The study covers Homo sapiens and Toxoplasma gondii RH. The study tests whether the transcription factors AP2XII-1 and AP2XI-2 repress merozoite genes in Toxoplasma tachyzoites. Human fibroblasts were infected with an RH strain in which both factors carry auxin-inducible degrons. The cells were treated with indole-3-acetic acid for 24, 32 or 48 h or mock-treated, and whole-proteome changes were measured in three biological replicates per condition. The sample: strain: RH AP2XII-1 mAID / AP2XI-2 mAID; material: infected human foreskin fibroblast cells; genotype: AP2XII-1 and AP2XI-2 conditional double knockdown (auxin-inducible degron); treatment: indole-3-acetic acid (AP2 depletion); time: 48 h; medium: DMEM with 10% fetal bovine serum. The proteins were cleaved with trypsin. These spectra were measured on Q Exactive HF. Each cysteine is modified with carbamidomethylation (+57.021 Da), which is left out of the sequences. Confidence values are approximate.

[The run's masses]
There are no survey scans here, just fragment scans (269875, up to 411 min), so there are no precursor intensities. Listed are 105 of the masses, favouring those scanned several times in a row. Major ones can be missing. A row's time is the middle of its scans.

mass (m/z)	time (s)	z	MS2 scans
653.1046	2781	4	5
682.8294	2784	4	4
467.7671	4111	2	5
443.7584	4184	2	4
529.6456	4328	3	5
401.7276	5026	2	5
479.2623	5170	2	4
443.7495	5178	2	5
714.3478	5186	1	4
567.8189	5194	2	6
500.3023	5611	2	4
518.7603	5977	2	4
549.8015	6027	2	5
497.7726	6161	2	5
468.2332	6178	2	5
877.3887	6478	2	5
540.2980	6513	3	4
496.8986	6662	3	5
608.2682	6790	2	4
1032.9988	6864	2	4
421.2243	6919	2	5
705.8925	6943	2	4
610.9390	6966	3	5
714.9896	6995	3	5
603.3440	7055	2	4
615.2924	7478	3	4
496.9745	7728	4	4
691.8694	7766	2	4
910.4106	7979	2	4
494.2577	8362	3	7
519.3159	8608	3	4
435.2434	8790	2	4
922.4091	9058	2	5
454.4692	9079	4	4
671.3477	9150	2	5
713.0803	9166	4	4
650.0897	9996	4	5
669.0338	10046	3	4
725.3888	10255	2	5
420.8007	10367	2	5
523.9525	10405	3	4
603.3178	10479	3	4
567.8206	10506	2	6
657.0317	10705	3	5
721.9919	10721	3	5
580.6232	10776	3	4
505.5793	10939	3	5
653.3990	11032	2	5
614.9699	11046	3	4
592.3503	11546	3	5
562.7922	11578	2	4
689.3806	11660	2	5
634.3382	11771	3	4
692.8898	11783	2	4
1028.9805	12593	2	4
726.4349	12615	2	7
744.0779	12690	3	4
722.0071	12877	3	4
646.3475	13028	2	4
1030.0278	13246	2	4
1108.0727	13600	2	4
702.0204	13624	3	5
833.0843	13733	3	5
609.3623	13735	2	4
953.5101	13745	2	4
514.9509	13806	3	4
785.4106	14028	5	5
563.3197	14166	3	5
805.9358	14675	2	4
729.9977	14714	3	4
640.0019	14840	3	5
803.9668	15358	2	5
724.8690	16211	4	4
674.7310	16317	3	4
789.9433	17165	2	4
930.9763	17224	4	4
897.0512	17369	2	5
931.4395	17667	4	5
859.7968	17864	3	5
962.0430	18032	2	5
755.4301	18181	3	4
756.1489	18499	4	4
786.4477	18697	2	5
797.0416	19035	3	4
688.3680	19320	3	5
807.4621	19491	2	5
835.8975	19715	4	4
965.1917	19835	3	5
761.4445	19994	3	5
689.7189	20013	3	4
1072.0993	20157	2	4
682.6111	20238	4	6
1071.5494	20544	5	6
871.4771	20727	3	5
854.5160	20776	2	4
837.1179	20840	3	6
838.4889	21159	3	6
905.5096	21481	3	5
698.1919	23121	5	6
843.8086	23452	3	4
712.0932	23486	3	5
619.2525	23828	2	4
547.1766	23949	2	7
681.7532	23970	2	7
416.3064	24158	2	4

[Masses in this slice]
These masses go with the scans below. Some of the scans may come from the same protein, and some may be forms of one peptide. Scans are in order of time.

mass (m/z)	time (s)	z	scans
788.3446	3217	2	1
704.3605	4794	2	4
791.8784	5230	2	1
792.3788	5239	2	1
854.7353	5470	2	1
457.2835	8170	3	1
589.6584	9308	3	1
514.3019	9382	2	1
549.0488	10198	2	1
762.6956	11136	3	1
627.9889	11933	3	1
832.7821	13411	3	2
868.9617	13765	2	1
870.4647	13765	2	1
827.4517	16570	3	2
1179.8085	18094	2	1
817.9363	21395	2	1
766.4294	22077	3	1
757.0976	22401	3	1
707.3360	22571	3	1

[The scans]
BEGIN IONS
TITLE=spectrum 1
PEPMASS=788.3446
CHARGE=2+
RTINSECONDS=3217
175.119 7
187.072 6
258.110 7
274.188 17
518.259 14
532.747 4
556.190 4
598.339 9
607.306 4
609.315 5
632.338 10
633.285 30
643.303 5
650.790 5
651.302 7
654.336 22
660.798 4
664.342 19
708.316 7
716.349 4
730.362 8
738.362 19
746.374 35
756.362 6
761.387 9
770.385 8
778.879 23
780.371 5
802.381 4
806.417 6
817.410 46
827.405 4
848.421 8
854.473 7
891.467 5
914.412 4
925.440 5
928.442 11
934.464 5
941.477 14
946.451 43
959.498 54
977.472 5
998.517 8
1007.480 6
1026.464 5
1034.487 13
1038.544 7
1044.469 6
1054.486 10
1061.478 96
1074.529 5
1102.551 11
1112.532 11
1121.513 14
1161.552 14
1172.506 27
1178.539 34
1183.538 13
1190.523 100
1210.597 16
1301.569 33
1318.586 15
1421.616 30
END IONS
Plausible peptides:
1. DAAQEDEAIDEDVR | 99%
From: Ubiquitin family protein (TGRH88_024210, A0A7J6KAV3, Toxoplasma gondii)
Peak assignments: 175.119: y1, 187.072: b2, 258.110: b3, 274.188: y2, 518.259: y4, 633.285: y5, 650.790: y11-H2O(2+), 746.374: y6, 817.410: y7, 928.442: y8-H2O, 946.451: y8, 1061.478: y9, 1172.506: y10-H2O, 1190.523: y10, 1318.586: y11

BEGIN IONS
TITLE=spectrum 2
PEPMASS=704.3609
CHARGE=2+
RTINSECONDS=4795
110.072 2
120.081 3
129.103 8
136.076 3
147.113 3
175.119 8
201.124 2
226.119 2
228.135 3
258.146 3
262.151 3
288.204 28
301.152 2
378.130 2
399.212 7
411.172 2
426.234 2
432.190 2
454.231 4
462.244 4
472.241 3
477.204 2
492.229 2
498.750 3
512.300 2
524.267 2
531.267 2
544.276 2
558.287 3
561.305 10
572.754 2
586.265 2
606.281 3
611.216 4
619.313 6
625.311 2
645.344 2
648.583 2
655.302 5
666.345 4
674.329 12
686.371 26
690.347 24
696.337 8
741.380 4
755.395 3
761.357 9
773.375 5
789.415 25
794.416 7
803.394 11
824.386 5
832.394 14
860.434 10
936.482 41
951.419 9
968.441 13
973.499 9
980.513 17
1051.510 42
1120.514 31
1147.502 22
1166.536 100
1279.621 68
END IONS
Plausible peptides:
1. KLDDFVETGDIR | 99%
From: Lysosome membrane protein 2 (SCARB2, Q14108, Homo sapiens)
Peak assignments: 120.081: imm(F), 175.119: y1, 288.204: y2, 378.130: int DDF, 454.231: b4-H2O, 472.241: b4, 544.276: y5-NH3, 561.305: y5, 619.313: b5, 690.347: y6, 789.415: y7, 936.482: y8, 1051.510: y9, 1120.514: b10, 1166.536: y10, 1279.621: y11

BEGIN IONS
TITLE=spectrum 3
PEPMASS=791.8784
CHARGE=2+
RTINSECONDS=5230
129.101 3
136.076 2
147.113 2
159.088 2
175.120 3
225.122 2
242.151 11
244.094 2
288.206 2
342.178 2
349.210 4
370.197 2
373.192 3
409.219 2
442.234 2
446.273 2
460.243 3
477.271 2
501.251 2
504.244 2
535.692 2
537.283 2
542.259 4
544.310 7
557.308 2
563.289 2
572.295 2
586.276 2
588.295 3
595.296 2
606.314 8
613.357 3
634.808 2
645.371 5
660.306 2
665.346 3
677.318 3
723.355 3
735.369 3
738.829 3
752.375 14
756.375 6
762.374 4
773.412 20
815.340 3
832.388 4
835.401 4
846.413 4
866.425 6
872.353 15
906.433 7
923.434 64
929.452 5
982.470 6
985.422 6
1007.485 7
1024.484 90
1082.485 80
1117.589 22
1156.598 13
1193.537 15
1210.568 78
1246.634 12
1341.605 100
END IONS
Plausible peptides:
1. LQMWTGNSQQFSR | 99%
From: Ubiquitin family protein (TGRH88_024210, A0A7J6KAV3, Toxoplasma gondii)
Peak assignments: 175.120: y1, 225.122: b2-NH3, 242.151: b2, 373.192: b3, 409.219: y3, 537.283: y4, 660.306: b5, 665.346: y5, 752.375: y6, 866.425: y7, 923.434: y8, 1024.484: y9, 1193.537: y10-NH3, 1210.568: y10, 1341.605: y11

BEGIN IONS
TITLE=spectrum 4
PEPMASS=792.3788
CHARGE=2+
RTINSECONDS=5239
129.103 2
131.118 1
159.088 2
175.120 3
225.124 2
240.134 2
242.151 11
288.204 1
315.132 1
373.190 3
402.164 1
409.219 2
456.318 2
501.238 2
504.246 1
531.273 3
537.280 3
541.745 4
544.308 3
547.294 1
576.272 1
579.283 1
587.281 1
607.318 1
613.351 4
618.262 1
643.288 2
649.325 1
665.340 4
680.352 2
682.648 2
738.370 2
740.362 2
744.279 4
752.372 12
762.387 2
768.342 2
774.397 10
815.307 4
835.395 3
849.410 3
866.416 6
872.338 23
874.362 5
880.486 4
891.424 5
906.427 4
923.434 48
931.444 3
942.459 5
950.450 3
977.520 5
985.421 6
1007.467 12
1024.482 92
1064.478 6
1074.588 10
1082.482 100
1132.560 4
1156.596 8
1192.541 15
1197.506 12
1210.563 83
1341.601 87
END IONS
Plausible peptides:
1. LQMWTGNSQQFSR as its M+1 isotope | 99%
From: Ubiquitin family protein (TGRH88_024210, A0A7J6KAV3, Toxoplasma gondii)
Peak assignments: 175.120: y1, 225.124: b2-NH3, 242.151: b2, 373.190: b3, 409.219: y3, 537.280: y4, 643.288: b5-NH3, 665.340: y5, 752.372: y6, 866.416: y7, 923.434: y8, 1007.467: y9-NH3, 1024.482: y9, 1192.541: y10-H2O, 1210.563: y10, 1341.601: y11

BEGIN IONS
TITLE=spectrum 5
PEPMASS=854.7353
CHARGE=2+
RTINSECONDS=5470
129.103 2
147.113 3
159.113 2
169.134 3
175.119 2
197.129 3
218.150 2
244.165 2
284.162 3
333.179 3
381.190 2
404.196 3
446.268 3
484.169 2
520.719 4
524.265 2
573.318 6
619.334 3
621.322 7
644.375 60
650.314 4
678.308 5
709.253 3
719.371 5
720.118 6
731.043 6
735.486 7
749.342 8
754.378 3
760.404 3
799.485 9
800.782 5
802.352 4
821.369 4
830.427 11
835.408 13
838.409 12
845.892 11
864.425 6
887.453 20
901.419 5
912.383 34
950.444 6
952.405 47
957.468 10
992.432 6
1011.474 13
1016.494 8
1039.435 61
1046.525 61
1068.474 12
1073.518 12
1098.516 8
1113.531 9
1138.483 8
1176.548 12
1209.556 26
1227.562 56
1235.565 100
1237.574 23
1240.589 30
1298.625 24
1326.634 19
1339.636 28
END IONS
Plausible peptides: not identified

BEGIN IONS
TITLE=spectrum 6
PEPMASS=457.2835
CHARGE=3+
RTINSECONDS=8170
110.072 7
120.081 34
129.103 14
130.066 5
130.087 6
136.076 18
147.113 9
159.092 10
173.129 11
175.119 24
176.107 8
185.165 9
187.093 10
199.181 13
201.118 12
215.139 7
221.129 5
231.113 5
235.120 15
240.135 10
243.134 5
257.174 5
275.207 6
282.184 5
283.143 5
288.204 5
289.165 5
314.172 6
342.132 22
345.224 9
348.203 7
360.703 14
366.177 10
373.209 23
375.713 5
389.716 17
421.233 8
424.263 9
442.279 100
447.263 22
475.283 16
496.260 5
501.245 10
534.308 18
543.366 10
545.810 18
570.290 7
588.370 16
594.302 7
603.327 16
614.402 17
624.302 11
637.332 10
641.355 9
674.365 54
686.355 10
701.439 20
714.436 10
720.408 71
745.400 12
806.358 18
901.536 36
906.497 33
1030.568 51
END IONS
Plausible peptides:
1. ILLEAELLAEKK | 99%
From: EF hand domain-containing protein (TGVEG_227800, V4ZBV5, Toxoplasma gondii)
Peak assignments: 129.103: y1-H2O, 130.087: y1-NH3, 147.113: y1, 199.181: a2, 275.207: y2, 475.283: y4, 588.370: y5, 901.536: y8, 1030.568: y9

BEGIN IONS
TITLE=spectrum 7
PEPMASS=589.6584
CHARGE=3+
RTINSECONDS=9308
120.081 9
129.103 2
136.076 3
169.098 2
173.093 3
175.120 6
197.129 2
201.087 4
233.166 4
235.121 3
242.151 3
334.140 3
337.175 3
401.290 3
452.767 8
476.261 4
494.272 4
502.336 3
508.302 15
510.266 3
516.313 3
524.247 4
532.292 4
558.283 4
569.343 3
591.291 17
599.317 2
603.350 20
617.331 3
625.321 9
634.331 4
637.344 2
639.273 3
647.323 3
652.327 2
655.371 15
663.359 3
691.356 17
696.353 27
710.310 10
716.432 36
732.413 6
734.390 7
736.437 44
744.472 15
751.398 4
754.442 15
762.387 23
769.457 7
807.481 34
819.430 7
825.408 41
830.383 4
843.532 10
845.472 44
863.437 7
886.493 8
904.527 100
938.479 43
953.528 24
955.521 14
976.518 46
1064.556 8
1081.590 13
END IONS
Plausible peptides:
1. PHAGLGTGATPAFSTLLR | 99%
From: Ubiquitin family protein (TGRH88_024210, A0A7J6KAV3, Toxoplasma gondii)
Peak assignments: 120.081: imm(F), 175.120: y1, 235.121: b2, 242.151: int AGL, 337.175: b8-H2O(2+), 401.290: y3, 452.767: y8(2+), 476.261: b5, 502.336: y4, 617.331: int PAFSTL, 634.331: b7, 637.344: y13-H2O(2+), 663.359: a8, 691.356: b8, 736.437: y6, 762.387: b9, 807.481: y7, 863.437: b10, 904.527: y8

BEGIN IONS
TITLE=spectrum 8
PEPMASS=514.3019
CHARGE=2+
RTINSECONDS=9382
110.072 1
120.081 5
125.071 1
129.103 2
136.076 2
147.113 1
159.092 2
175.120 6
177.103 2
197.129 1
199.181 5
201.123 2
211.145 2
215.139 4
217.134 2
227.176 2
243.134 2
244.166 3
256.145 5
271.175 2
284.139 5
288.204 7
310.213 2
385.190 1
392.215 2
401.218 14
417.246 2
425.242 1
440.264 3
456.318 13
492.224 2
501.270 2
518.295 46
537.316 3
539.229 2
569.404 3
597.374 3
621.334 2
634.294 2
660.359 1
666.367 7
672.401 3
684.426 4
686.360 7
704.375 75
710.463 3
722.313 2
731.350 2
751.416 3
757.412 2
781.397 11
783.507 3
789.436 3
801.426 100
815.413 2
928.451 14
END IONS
Plausible peptides:
1. LLPWTELR | 99%
From: Ubiquitin family protein (TGRH88_024210, A0A7J6KAV3, Toxoplasma gondii)
Peak assignments: 159.092: imm(W), 175.120: y1, 199.181: a2, 211.145: int LP, 215.139: int EL-CO, 227.176: b2, 243.134: int EL, 256.145: int PW-CO, 271.175: y2-NH3, 284.139: int PW, 288.204: y2, 385.190: int PWT, 392.215: y6-H2O(2+), 401.218: y6(2+), 417.246: y3, 501.270: y4-NH3, 518.295: y4, 686.360: y5-H2O, 704.375: y5, 801.426: y6

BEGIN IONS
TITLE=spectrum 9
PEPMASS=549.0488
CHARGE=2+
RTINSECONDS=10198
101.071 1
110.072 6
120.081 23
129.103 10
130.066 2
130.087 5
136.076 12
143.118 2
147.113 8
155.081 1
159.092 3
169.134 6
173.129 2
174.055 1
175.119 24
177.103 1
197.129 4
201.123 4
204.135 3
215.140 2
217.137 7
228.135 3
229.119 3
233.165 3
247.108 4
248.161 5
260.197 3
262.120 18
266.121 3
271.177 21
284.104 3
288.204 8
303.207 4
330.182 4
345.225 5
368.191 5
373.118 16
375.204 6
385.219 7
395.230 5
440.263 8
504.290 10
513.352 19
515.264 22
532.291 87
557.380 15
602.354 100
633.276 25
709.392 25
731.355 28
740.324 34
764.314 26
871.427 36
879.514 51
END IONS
Plausible peptides: unidentified

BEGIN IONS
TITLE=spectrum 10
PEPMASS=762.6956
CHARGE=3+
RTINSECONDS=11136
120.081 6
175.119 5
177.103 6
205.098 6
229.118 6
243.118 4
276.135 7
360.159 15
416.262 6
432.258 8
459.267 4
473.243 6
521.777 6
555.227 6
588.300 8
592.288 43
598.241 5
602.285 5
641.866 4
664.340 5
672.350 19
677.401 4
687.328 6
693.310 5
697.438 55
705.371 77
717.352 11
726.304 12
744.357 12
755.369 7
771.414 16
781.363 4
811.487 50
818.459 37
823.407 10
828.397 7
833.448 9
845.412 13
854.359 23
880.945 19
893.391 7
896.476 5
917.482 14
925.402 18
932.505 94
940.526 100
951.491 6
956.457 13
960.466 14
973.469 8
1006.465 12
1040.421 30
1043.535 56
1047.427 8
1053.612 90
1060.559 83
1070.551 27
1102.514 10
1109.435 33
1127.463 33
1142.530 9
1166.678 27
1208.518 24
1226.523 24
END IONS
Plausible peptides:
1. GSGVCHGAQADSVQNLLCSLGR | 99%
From: Ubiquitin family protein (TGRH88_024210, A0A7J6KAV3, Toxoplasma gondii)
Peak assignments: 175.119: y1, 432.258: y4, 521.777: y9-H2O(2+), 555.227: b12-H2O(2+), 592.288: y5, 598.241: b6, 672.350: y12-H2O(2+), 705.371: y6, 726.304: b8, 818.459: y7, 854.359: b9, 925.402: b10, 932.505: y8, 1040.421: b11, 1043.535: y9-NH3, 1060.559: y9, 1109.435: b12-H2O, 1127.463: b12, 1208.518: b13-H2O, 1226.523: b13

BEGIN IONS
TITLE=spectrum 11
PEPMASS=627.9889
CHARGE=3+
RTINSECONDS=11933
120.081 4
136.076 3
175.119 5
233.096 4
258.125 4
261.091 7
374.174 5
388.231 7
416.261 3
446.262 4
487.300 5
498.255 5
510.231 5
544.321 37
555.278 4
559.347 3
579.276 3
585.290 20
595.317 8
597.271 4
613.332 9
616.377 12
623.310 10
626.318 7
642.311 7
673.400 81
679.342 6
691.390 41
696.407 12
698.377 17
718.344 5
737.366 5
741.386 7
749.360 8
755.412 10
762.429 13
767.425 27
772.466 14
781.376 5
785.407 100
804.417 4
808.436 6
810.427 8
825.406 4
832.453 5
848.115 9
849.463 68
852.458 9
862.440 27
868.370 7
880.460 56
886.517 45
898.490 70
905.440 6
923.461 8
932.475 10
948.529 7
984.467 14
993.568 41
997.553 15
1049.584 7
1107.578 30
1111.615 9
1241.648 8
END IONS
Plausible peptides:
1. SPTGEAVENVLSLSWHR | 99%
From: Ubiquitin family protein (TGRH88_024210, A0A7J6KAV3, Toxoplasma gondii)
Peak assignments: 175.119: y1, 498.255: y3, 555.278: int PTGEAV, 585.290: y4, 642.311: b7, 698.377: y5, 785.407: y6, 868.370: b9-NH3, 898.490: y7, 984.467: b10, 997.553: y8, 1111.615: y9

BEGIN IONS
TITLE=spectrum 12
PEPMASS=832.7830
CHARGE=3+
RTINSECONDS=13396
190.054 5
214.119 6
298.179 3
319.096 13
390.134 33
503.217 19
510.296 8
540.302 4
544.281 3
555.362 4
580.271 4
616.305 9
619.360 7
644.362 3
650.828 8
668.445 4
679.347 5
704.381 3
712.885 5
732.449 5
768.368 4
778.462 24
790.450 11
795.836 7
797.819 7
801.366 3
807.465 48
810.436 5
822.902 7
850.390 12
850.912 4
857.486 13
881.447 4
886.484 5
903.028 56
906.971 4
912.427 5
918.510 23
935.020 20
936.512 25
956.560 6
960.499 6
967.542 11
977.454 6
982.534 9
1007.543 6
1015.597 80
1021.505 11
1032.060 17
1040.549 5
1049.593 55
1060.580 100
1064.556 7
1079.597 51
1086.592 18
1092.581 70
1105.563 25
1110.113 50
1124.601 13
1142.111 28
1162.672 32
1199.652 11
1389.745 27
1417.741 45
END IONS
Plausible peptides:
1. VNVGEEPRPPASLAPSYLALLM(ox)R | 90%
From: Ubiquitin family protein (TGRH88_024210, A0A7J6KAV3, Toxoplasma gondii)
Peak assignments: 214.119: b2, 540.302: y9(2+), 555.362: y5-CH4SO, 619.360: y5, 668.445: y6-CH4SO, 732.449: y6, 881.447: b8, 886.484: y16(2+), 903.028: y17-CH4SO(2+), 935.020: y17(2+), 960.499: b9-H2O, 982.534: y8, 1015.597: y9-CH4SO, 1060.580: y20-CH4SO(2+), 1079.597: y9, 1092.581: y20(2+), 1110.113: y21-CH4SO(2+), 1142.111: y21(2+), 1389.745: a14, 1417.741: b14

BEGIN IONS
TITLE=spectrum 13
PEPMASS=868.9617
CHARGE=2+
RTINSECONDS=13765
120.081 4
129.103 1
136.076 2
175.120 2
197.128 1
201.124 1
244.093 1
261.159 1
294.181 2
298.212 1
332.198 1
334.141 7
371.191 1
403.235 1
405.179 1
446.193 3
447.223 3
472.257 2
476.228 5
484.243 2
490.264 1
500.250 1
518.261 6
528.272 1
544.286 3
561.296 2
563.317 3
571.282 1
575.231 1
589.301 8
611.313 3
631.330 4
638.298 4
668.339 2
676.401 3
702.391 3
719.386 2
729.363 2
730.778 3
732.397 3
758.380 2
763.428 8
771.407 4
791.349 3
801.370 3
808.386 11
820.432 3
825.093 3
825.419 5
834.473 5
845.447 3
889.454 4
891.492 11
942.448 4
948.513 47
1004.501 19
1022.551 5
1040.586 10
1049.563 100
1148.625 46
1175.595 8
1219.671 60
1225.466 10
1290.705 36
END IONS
Plausible peptides:
1. DAFLAAVTGGASLSSLTR | 99%
From: Ubiquitin family protein (TGRH88_024210, A0A7J6KAV3, Toxoplasma gondii)
Peak assignments: 120.081: imm(F), 175.120: y1, 201.124: int VT, 261.159: int FL, 332.198: int AFL, 334.141: b3, 403.235: int AFLA, 447.223: b4, 490.264: a5, 500.250: b5-H2O, 518.261: b5, 563.317: y5, 589.301: b6, 676.401: y6, 702.391: y15(2+), 763.428: y7, 771.407: b8-H2O, 834.473: y8, 891.492: y9, 948.513: y10, 1049.563: y11, 1148.625: y12, 1219.671: y13, 1290.705: y14

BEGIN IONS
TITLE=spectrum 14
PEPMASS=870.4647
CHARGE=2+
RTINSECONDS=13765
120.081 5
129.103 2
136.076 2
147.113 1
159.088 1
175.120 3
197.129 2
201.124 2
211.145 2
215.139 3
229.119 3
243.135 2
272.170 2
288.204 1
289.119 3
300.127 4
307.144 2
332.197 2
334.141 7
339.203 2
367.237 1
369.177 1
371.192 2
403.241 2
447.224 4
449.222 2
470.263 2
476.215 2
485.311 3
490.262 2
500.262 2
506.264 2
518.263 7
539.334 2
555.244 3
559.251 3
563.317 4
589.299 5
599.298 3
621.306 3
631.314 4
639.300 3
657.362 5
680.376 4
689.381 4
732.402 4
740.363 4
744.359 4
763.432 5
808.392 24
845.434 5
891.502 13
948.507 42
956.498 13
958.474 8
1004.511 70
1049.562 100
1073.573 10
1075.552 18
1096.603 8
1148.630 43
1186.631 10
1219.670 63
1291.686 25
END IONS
Plausible peptides:
1. DAFLAAVTGGASLSSLTR as its M+3 isotope | 99%
From: Ubiquitin family protein (TGRH88_024210, A0A7J6KAV3, Toxoplasma gondii)
Peak assignments: 120.081: imm(F), 175.120: y1, 197.129: int LT-H2O, 201.124: int VT, 215.139: int LT, 332.197: int AFL, 334.141: b3, 447.224: b4, 518.263: b5, 563.317: y5, 589.299: b6, 763.432: y7, 948.507: y10, 1049.562: y11, 1148.630: y12, 1219.670: y13

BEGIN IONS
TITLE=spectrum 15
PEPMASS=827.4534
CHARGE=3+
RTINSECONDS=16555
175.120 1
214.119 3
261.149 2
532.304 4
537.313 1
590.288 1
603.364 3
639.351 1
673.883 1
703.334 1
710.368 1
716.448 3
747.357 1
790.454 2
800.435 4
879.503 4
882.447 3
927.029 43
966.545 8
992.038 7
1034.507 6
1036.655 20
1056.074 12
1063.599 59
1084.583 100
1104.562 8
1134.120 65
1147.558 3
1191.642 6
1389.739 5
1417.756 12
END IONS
Relative to scan 12, this peptide measures about 15.99 Da lighter. Recurring here: that scan's b2 and b14. Moved by the same mass, divided by the ion's charge: scan 12's y5 to 603.364, y6 to 716.448, y8 to 966.545, y9 to 1063.599, y9(2+) to 532.304.
Plausible peptides:
1. VNVGEEPRPPASLAPSYLALLMR | 99%
From: Ubiquitin family protein (TGRH88_024210, A0A7J6KAV3, Toxoplasma gondii)
Peak assignments: 175.120: y1, 214.119: b2, 532.304: y9(2+), 603.364: y5, 716.448: y6, 927.029: y17(2+), 966.545: y8, 1056.074: y19(2+), 1063.599: y9, 1084.583: y20(2+), 1134.120: y21(2+), 1417.756: b14

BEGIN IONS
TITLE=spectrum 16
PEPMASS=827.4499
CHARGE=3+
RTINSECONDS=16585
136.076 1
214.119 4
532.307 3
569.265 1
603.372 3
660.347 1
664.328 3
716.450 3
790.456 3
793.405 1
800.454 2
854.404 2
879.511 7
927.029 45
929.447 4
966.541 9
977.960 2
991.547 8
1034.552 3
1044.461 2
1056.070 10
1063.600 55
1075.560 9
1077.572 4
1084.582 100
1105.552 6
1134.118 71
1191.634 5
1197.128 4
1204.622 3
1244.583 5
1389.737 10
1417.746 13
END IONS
Same precursor as scan 15. Recurring here: that scan's y6, y8, y9, y9(2+), y17(2+), y19(2+), y20(2+) and y21(2+).
Plausible peptides:
1. VNVGEEPRPPASLAPSYLALLMR | 99%
From: Ubiquitin family protein (TGRH88_024210, A0A7J6KAV3, Toxoplasma gondii)
Peak assignments: 136.076: imm(Y), 214.119: b2, 532.307: y9(2+), 603.372: y5, 716.450: y6, 800.454: y15(2+), 879.511: y7, 927.029: y17(2+), 966.541: y8, 991.547: y18(2+), 1056.070: y19(2+), 1063.600: y9, 1075.560: b10, 1084.582: y20(2+), 1134.118: y21(2+), 1417.746: b14

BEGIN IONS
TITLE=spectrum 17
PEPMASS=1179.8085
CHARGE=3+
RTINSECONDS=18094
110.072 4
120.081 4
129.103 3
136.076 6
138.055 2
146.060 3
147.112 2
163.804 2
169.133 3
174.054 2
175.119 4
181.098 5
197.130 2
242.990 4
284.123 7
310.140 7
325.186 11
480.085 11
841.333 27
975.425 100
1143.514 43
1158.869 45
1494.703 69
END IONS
Plausible peptides: unassigned

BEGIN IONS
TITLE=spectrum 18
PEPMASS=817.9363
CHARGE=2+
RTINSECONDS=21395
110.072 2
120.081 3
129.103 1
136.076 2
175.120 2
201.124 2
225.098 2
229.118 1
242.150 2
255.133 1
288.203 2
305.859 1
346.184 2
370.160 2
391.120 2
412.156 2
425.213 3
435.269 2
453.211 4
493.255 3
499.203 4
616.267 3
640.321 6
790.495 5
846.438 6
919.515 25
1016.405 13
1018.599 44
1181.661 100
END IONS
Plausible peptides:
1. DLSHYVEELLFLR as its M+1 isotope | 99%
From: EF hand domain-containing protein (TGVEG_227800, V4ZBV5, Toxoplasma gondii)
Peak assignments: 110.072: imm(H), 120.081: imm(F), 136.076: imm(Y), 175.120: y1, 201.124: a2, 225.098: int SH, 229.118: b2, 288.203: y2, 425.213: a4, 435.269: y3, 453.211: b4, 616.267: b5, 790.495: y6, 919.515: y7, 1018.599: y8, 1181.661: y9

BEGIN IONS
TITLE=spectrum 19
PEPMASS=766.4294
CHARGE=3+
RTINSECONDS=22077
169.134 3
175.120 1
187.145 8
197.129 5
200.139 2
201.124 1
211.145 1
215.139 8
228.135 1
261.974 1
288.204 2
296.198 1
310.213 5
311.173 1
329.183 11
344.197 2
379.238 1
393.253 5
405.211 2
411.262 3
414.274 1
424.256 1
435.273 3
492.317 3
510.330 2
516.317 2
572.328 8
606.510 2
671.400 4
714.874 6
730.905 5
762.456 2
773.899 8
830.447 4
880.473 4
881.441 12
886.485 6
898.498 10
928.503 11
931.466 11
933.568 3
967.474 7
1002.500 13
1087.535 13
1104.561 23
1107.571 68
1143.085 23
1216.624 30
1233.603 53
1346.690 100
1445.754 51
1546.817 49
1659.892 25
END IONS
Plausible peptides:
1. TLNIPVLTVIEW(diox)SQVHFLR | 90%
From: Lysosome membrane protein 2 (SCARB2, Q14108, Homo sapiens)
Peak assignments: 175.120: y1, 187.145: a2, 197.129: b2-H2O, 200.139: int LN-CO, 201.124: int TV, 211.145: int IP, 215.139: b2, 228.135: int LN, 288.204: y2, 310.213: int IPV, 311.173: b3-H2O, 329.183: b3, 411.262: int PVLT, 424.256: b4-H2O, 435.273: y3, 510.330: int PVLTV, 572.328: y4, 671.400: y5, 714.874: y11-NH3(2+), 773.899: y12(2+), 830.447: y13(2+), 886.485: y7, 928.503: y15(2+), 1087.535: y8-NH3, 1104.561: y8, 1233.603: y9, 1346.690: y10, 1445.754: y11, 1546.817: y12, 1659.892: y13

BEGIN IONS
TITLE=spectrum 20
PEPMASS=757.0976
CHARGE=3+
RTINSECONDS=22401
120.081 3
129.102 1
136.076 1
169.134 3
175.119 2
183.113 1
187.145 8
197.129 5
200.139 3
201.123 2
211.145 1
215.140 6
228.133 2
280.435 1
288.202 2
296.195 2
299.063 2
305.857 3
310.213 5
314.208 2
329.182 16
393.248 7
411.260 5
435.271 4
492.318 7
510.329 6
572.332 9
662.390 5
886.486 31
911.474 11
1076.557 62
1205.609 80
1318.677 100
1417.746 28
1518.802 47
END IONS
Against scan 19, this peptide measures about 28.00 Da lighter. Recurring here: scan 19's b2, b3, y1, y2, y3, y4 and y7. Shifted by that mass: scan 19's y8 to 1076.557, y9 to 1205.609, y10 to 1318.677, y11 to 1417.746, y12 to 1518.802.
Plausible peptides:
1. TLNIPVLTVIEW(kyn)SQVHFLR | 90%
From: Lysosome membrane protein 2 (SCARB2, Q14108, Homo sapiens)
Peak assignments: 120.081: imm(F), 175.119: y1, 183.113: int TV-H2O, 187.145: a2, 197.129: b2-H2O, 200.139: int LN-CO, 201.123: int TV, 211.145: int IP, 215.140: b2, 228.133: int LN, 288.202: y2, 296.195: int VLT-H2O, 310.213: int IPV, 314.208: int VLT, 329.182: b3, 411.260: int PVLT, 435.271: y3, 510.329: int PVLTV, 572.332: y4, 886.486: y7, 1076.557: y8, 1205.609: y9, 1318.677: y10, 1417.746: y11, 1518.802: y12

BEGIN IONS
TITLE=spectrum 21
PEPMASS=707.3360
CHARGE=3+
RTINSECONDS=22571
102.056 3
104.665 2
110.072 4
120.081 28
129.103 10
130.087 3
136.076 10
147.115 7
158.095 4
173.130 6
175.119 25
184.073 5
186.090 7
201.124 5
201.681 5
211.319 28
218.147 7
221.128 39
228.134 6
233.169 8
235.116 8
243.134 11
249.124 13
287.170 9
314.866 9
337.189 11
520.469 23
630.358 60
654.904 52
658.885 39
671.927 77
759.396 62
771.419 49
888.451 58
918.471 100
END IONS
Plausible peptides: unidentified

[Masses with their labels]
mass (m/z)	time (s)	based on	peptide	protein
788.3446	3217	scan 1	DAAQEDEAIDEDVR	Ubiquitin family protein (A0A7J6KAV3)
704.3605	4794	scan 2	KLDDFVETGDIR	SCARB2
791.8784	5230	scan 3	LQMWTGNSQQFSR	Ubiquitin family protein (A0A7J6KAV3)
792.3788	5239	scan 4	LQMWTGNSQQFSR as its M+1 isotope	Ubiquitin family protein (A0A7J6KAV3)
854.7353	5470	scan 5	unlabelled	-
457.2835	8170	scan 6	ILLEAELLAEKK	EF hand domain-containing protein (V4ZBV5)
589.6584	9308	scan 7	PHAGLGTGATPAFSTLLR	Ubiquitin family protein (A0A7J6KAV3)
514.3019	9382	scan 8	LLPWTELR	Ubiquitin family protein (A0A7J6KAV3)
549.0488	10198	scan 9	unlabelled	-
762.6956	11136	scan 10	GSGVCHGAQADSVQNLLCSLGR	Ubiquitin family protein (A0A7J6KAV3)
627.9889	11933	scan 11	SPTGEAVENVLSLSWHR	Ubiquitin family protein (A0A7J6KAV3)
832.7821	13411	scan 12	VNVGEEPRPPASLAPSYLALLM(ox)R	Ubiquitin family protein (A0A7J6KAV3)
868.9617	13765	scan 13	DAFLAAVTGGASLSSLTR	Ubiquitin family protein (A0A7J6KAV3)
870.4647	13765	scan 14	DAFLAAVTGGASLSSLTR as its M+3 isotope	Ubiquitin family protein (A0A7J6KAV3)
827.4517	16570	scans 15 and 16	VNVGEEPRPPASLAPSYLALLMR	Ubiquitin family protein (A0A7J6KAV3)
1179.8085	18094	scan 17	unlabelled	-
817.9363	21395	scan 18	DLSHYVEELLFLR as its M+1 isotope	EF hand domain-containing protein (V4ZBV5)
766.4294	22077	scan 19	TLNIPVLTVIEW(diox)SQVHFLR	SCARB2
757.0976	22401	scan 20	TLNIPVLTVIEW(kyn)SQVHFLR	SCARB2
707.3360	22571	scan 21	unlabelled	-

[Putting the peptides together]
- Scans 1, 3, 4, 7, 8, 10, 11, 12, 13, 14, 15 and 16: 8 peptides of Ubiquitin family protein (TGRH88_024210, A0A7J6KAV3, Toxoplasma gondii). These scans cover residues 318-335, 565-572, 850-867, 968-989, 1015-1028, 1031-1043, 1071-1087 and 1092-1114 of its 1158 residues.
- Scans 2, 19 and 20: 2 peptides of Lysosome membrane protein 2 (SCARB2, Q14108, Homo sapiens). These scans cover residues 135-153 and 391-402 of its 478 residues.
- Scans 6 and 18: 2 peptides of EF hand domain-containing protein (TGVEG_227800, V4ZBV5, Toxoplasma gondii). These scans cover residues 690-701 and 744-756 of its 1280 residues.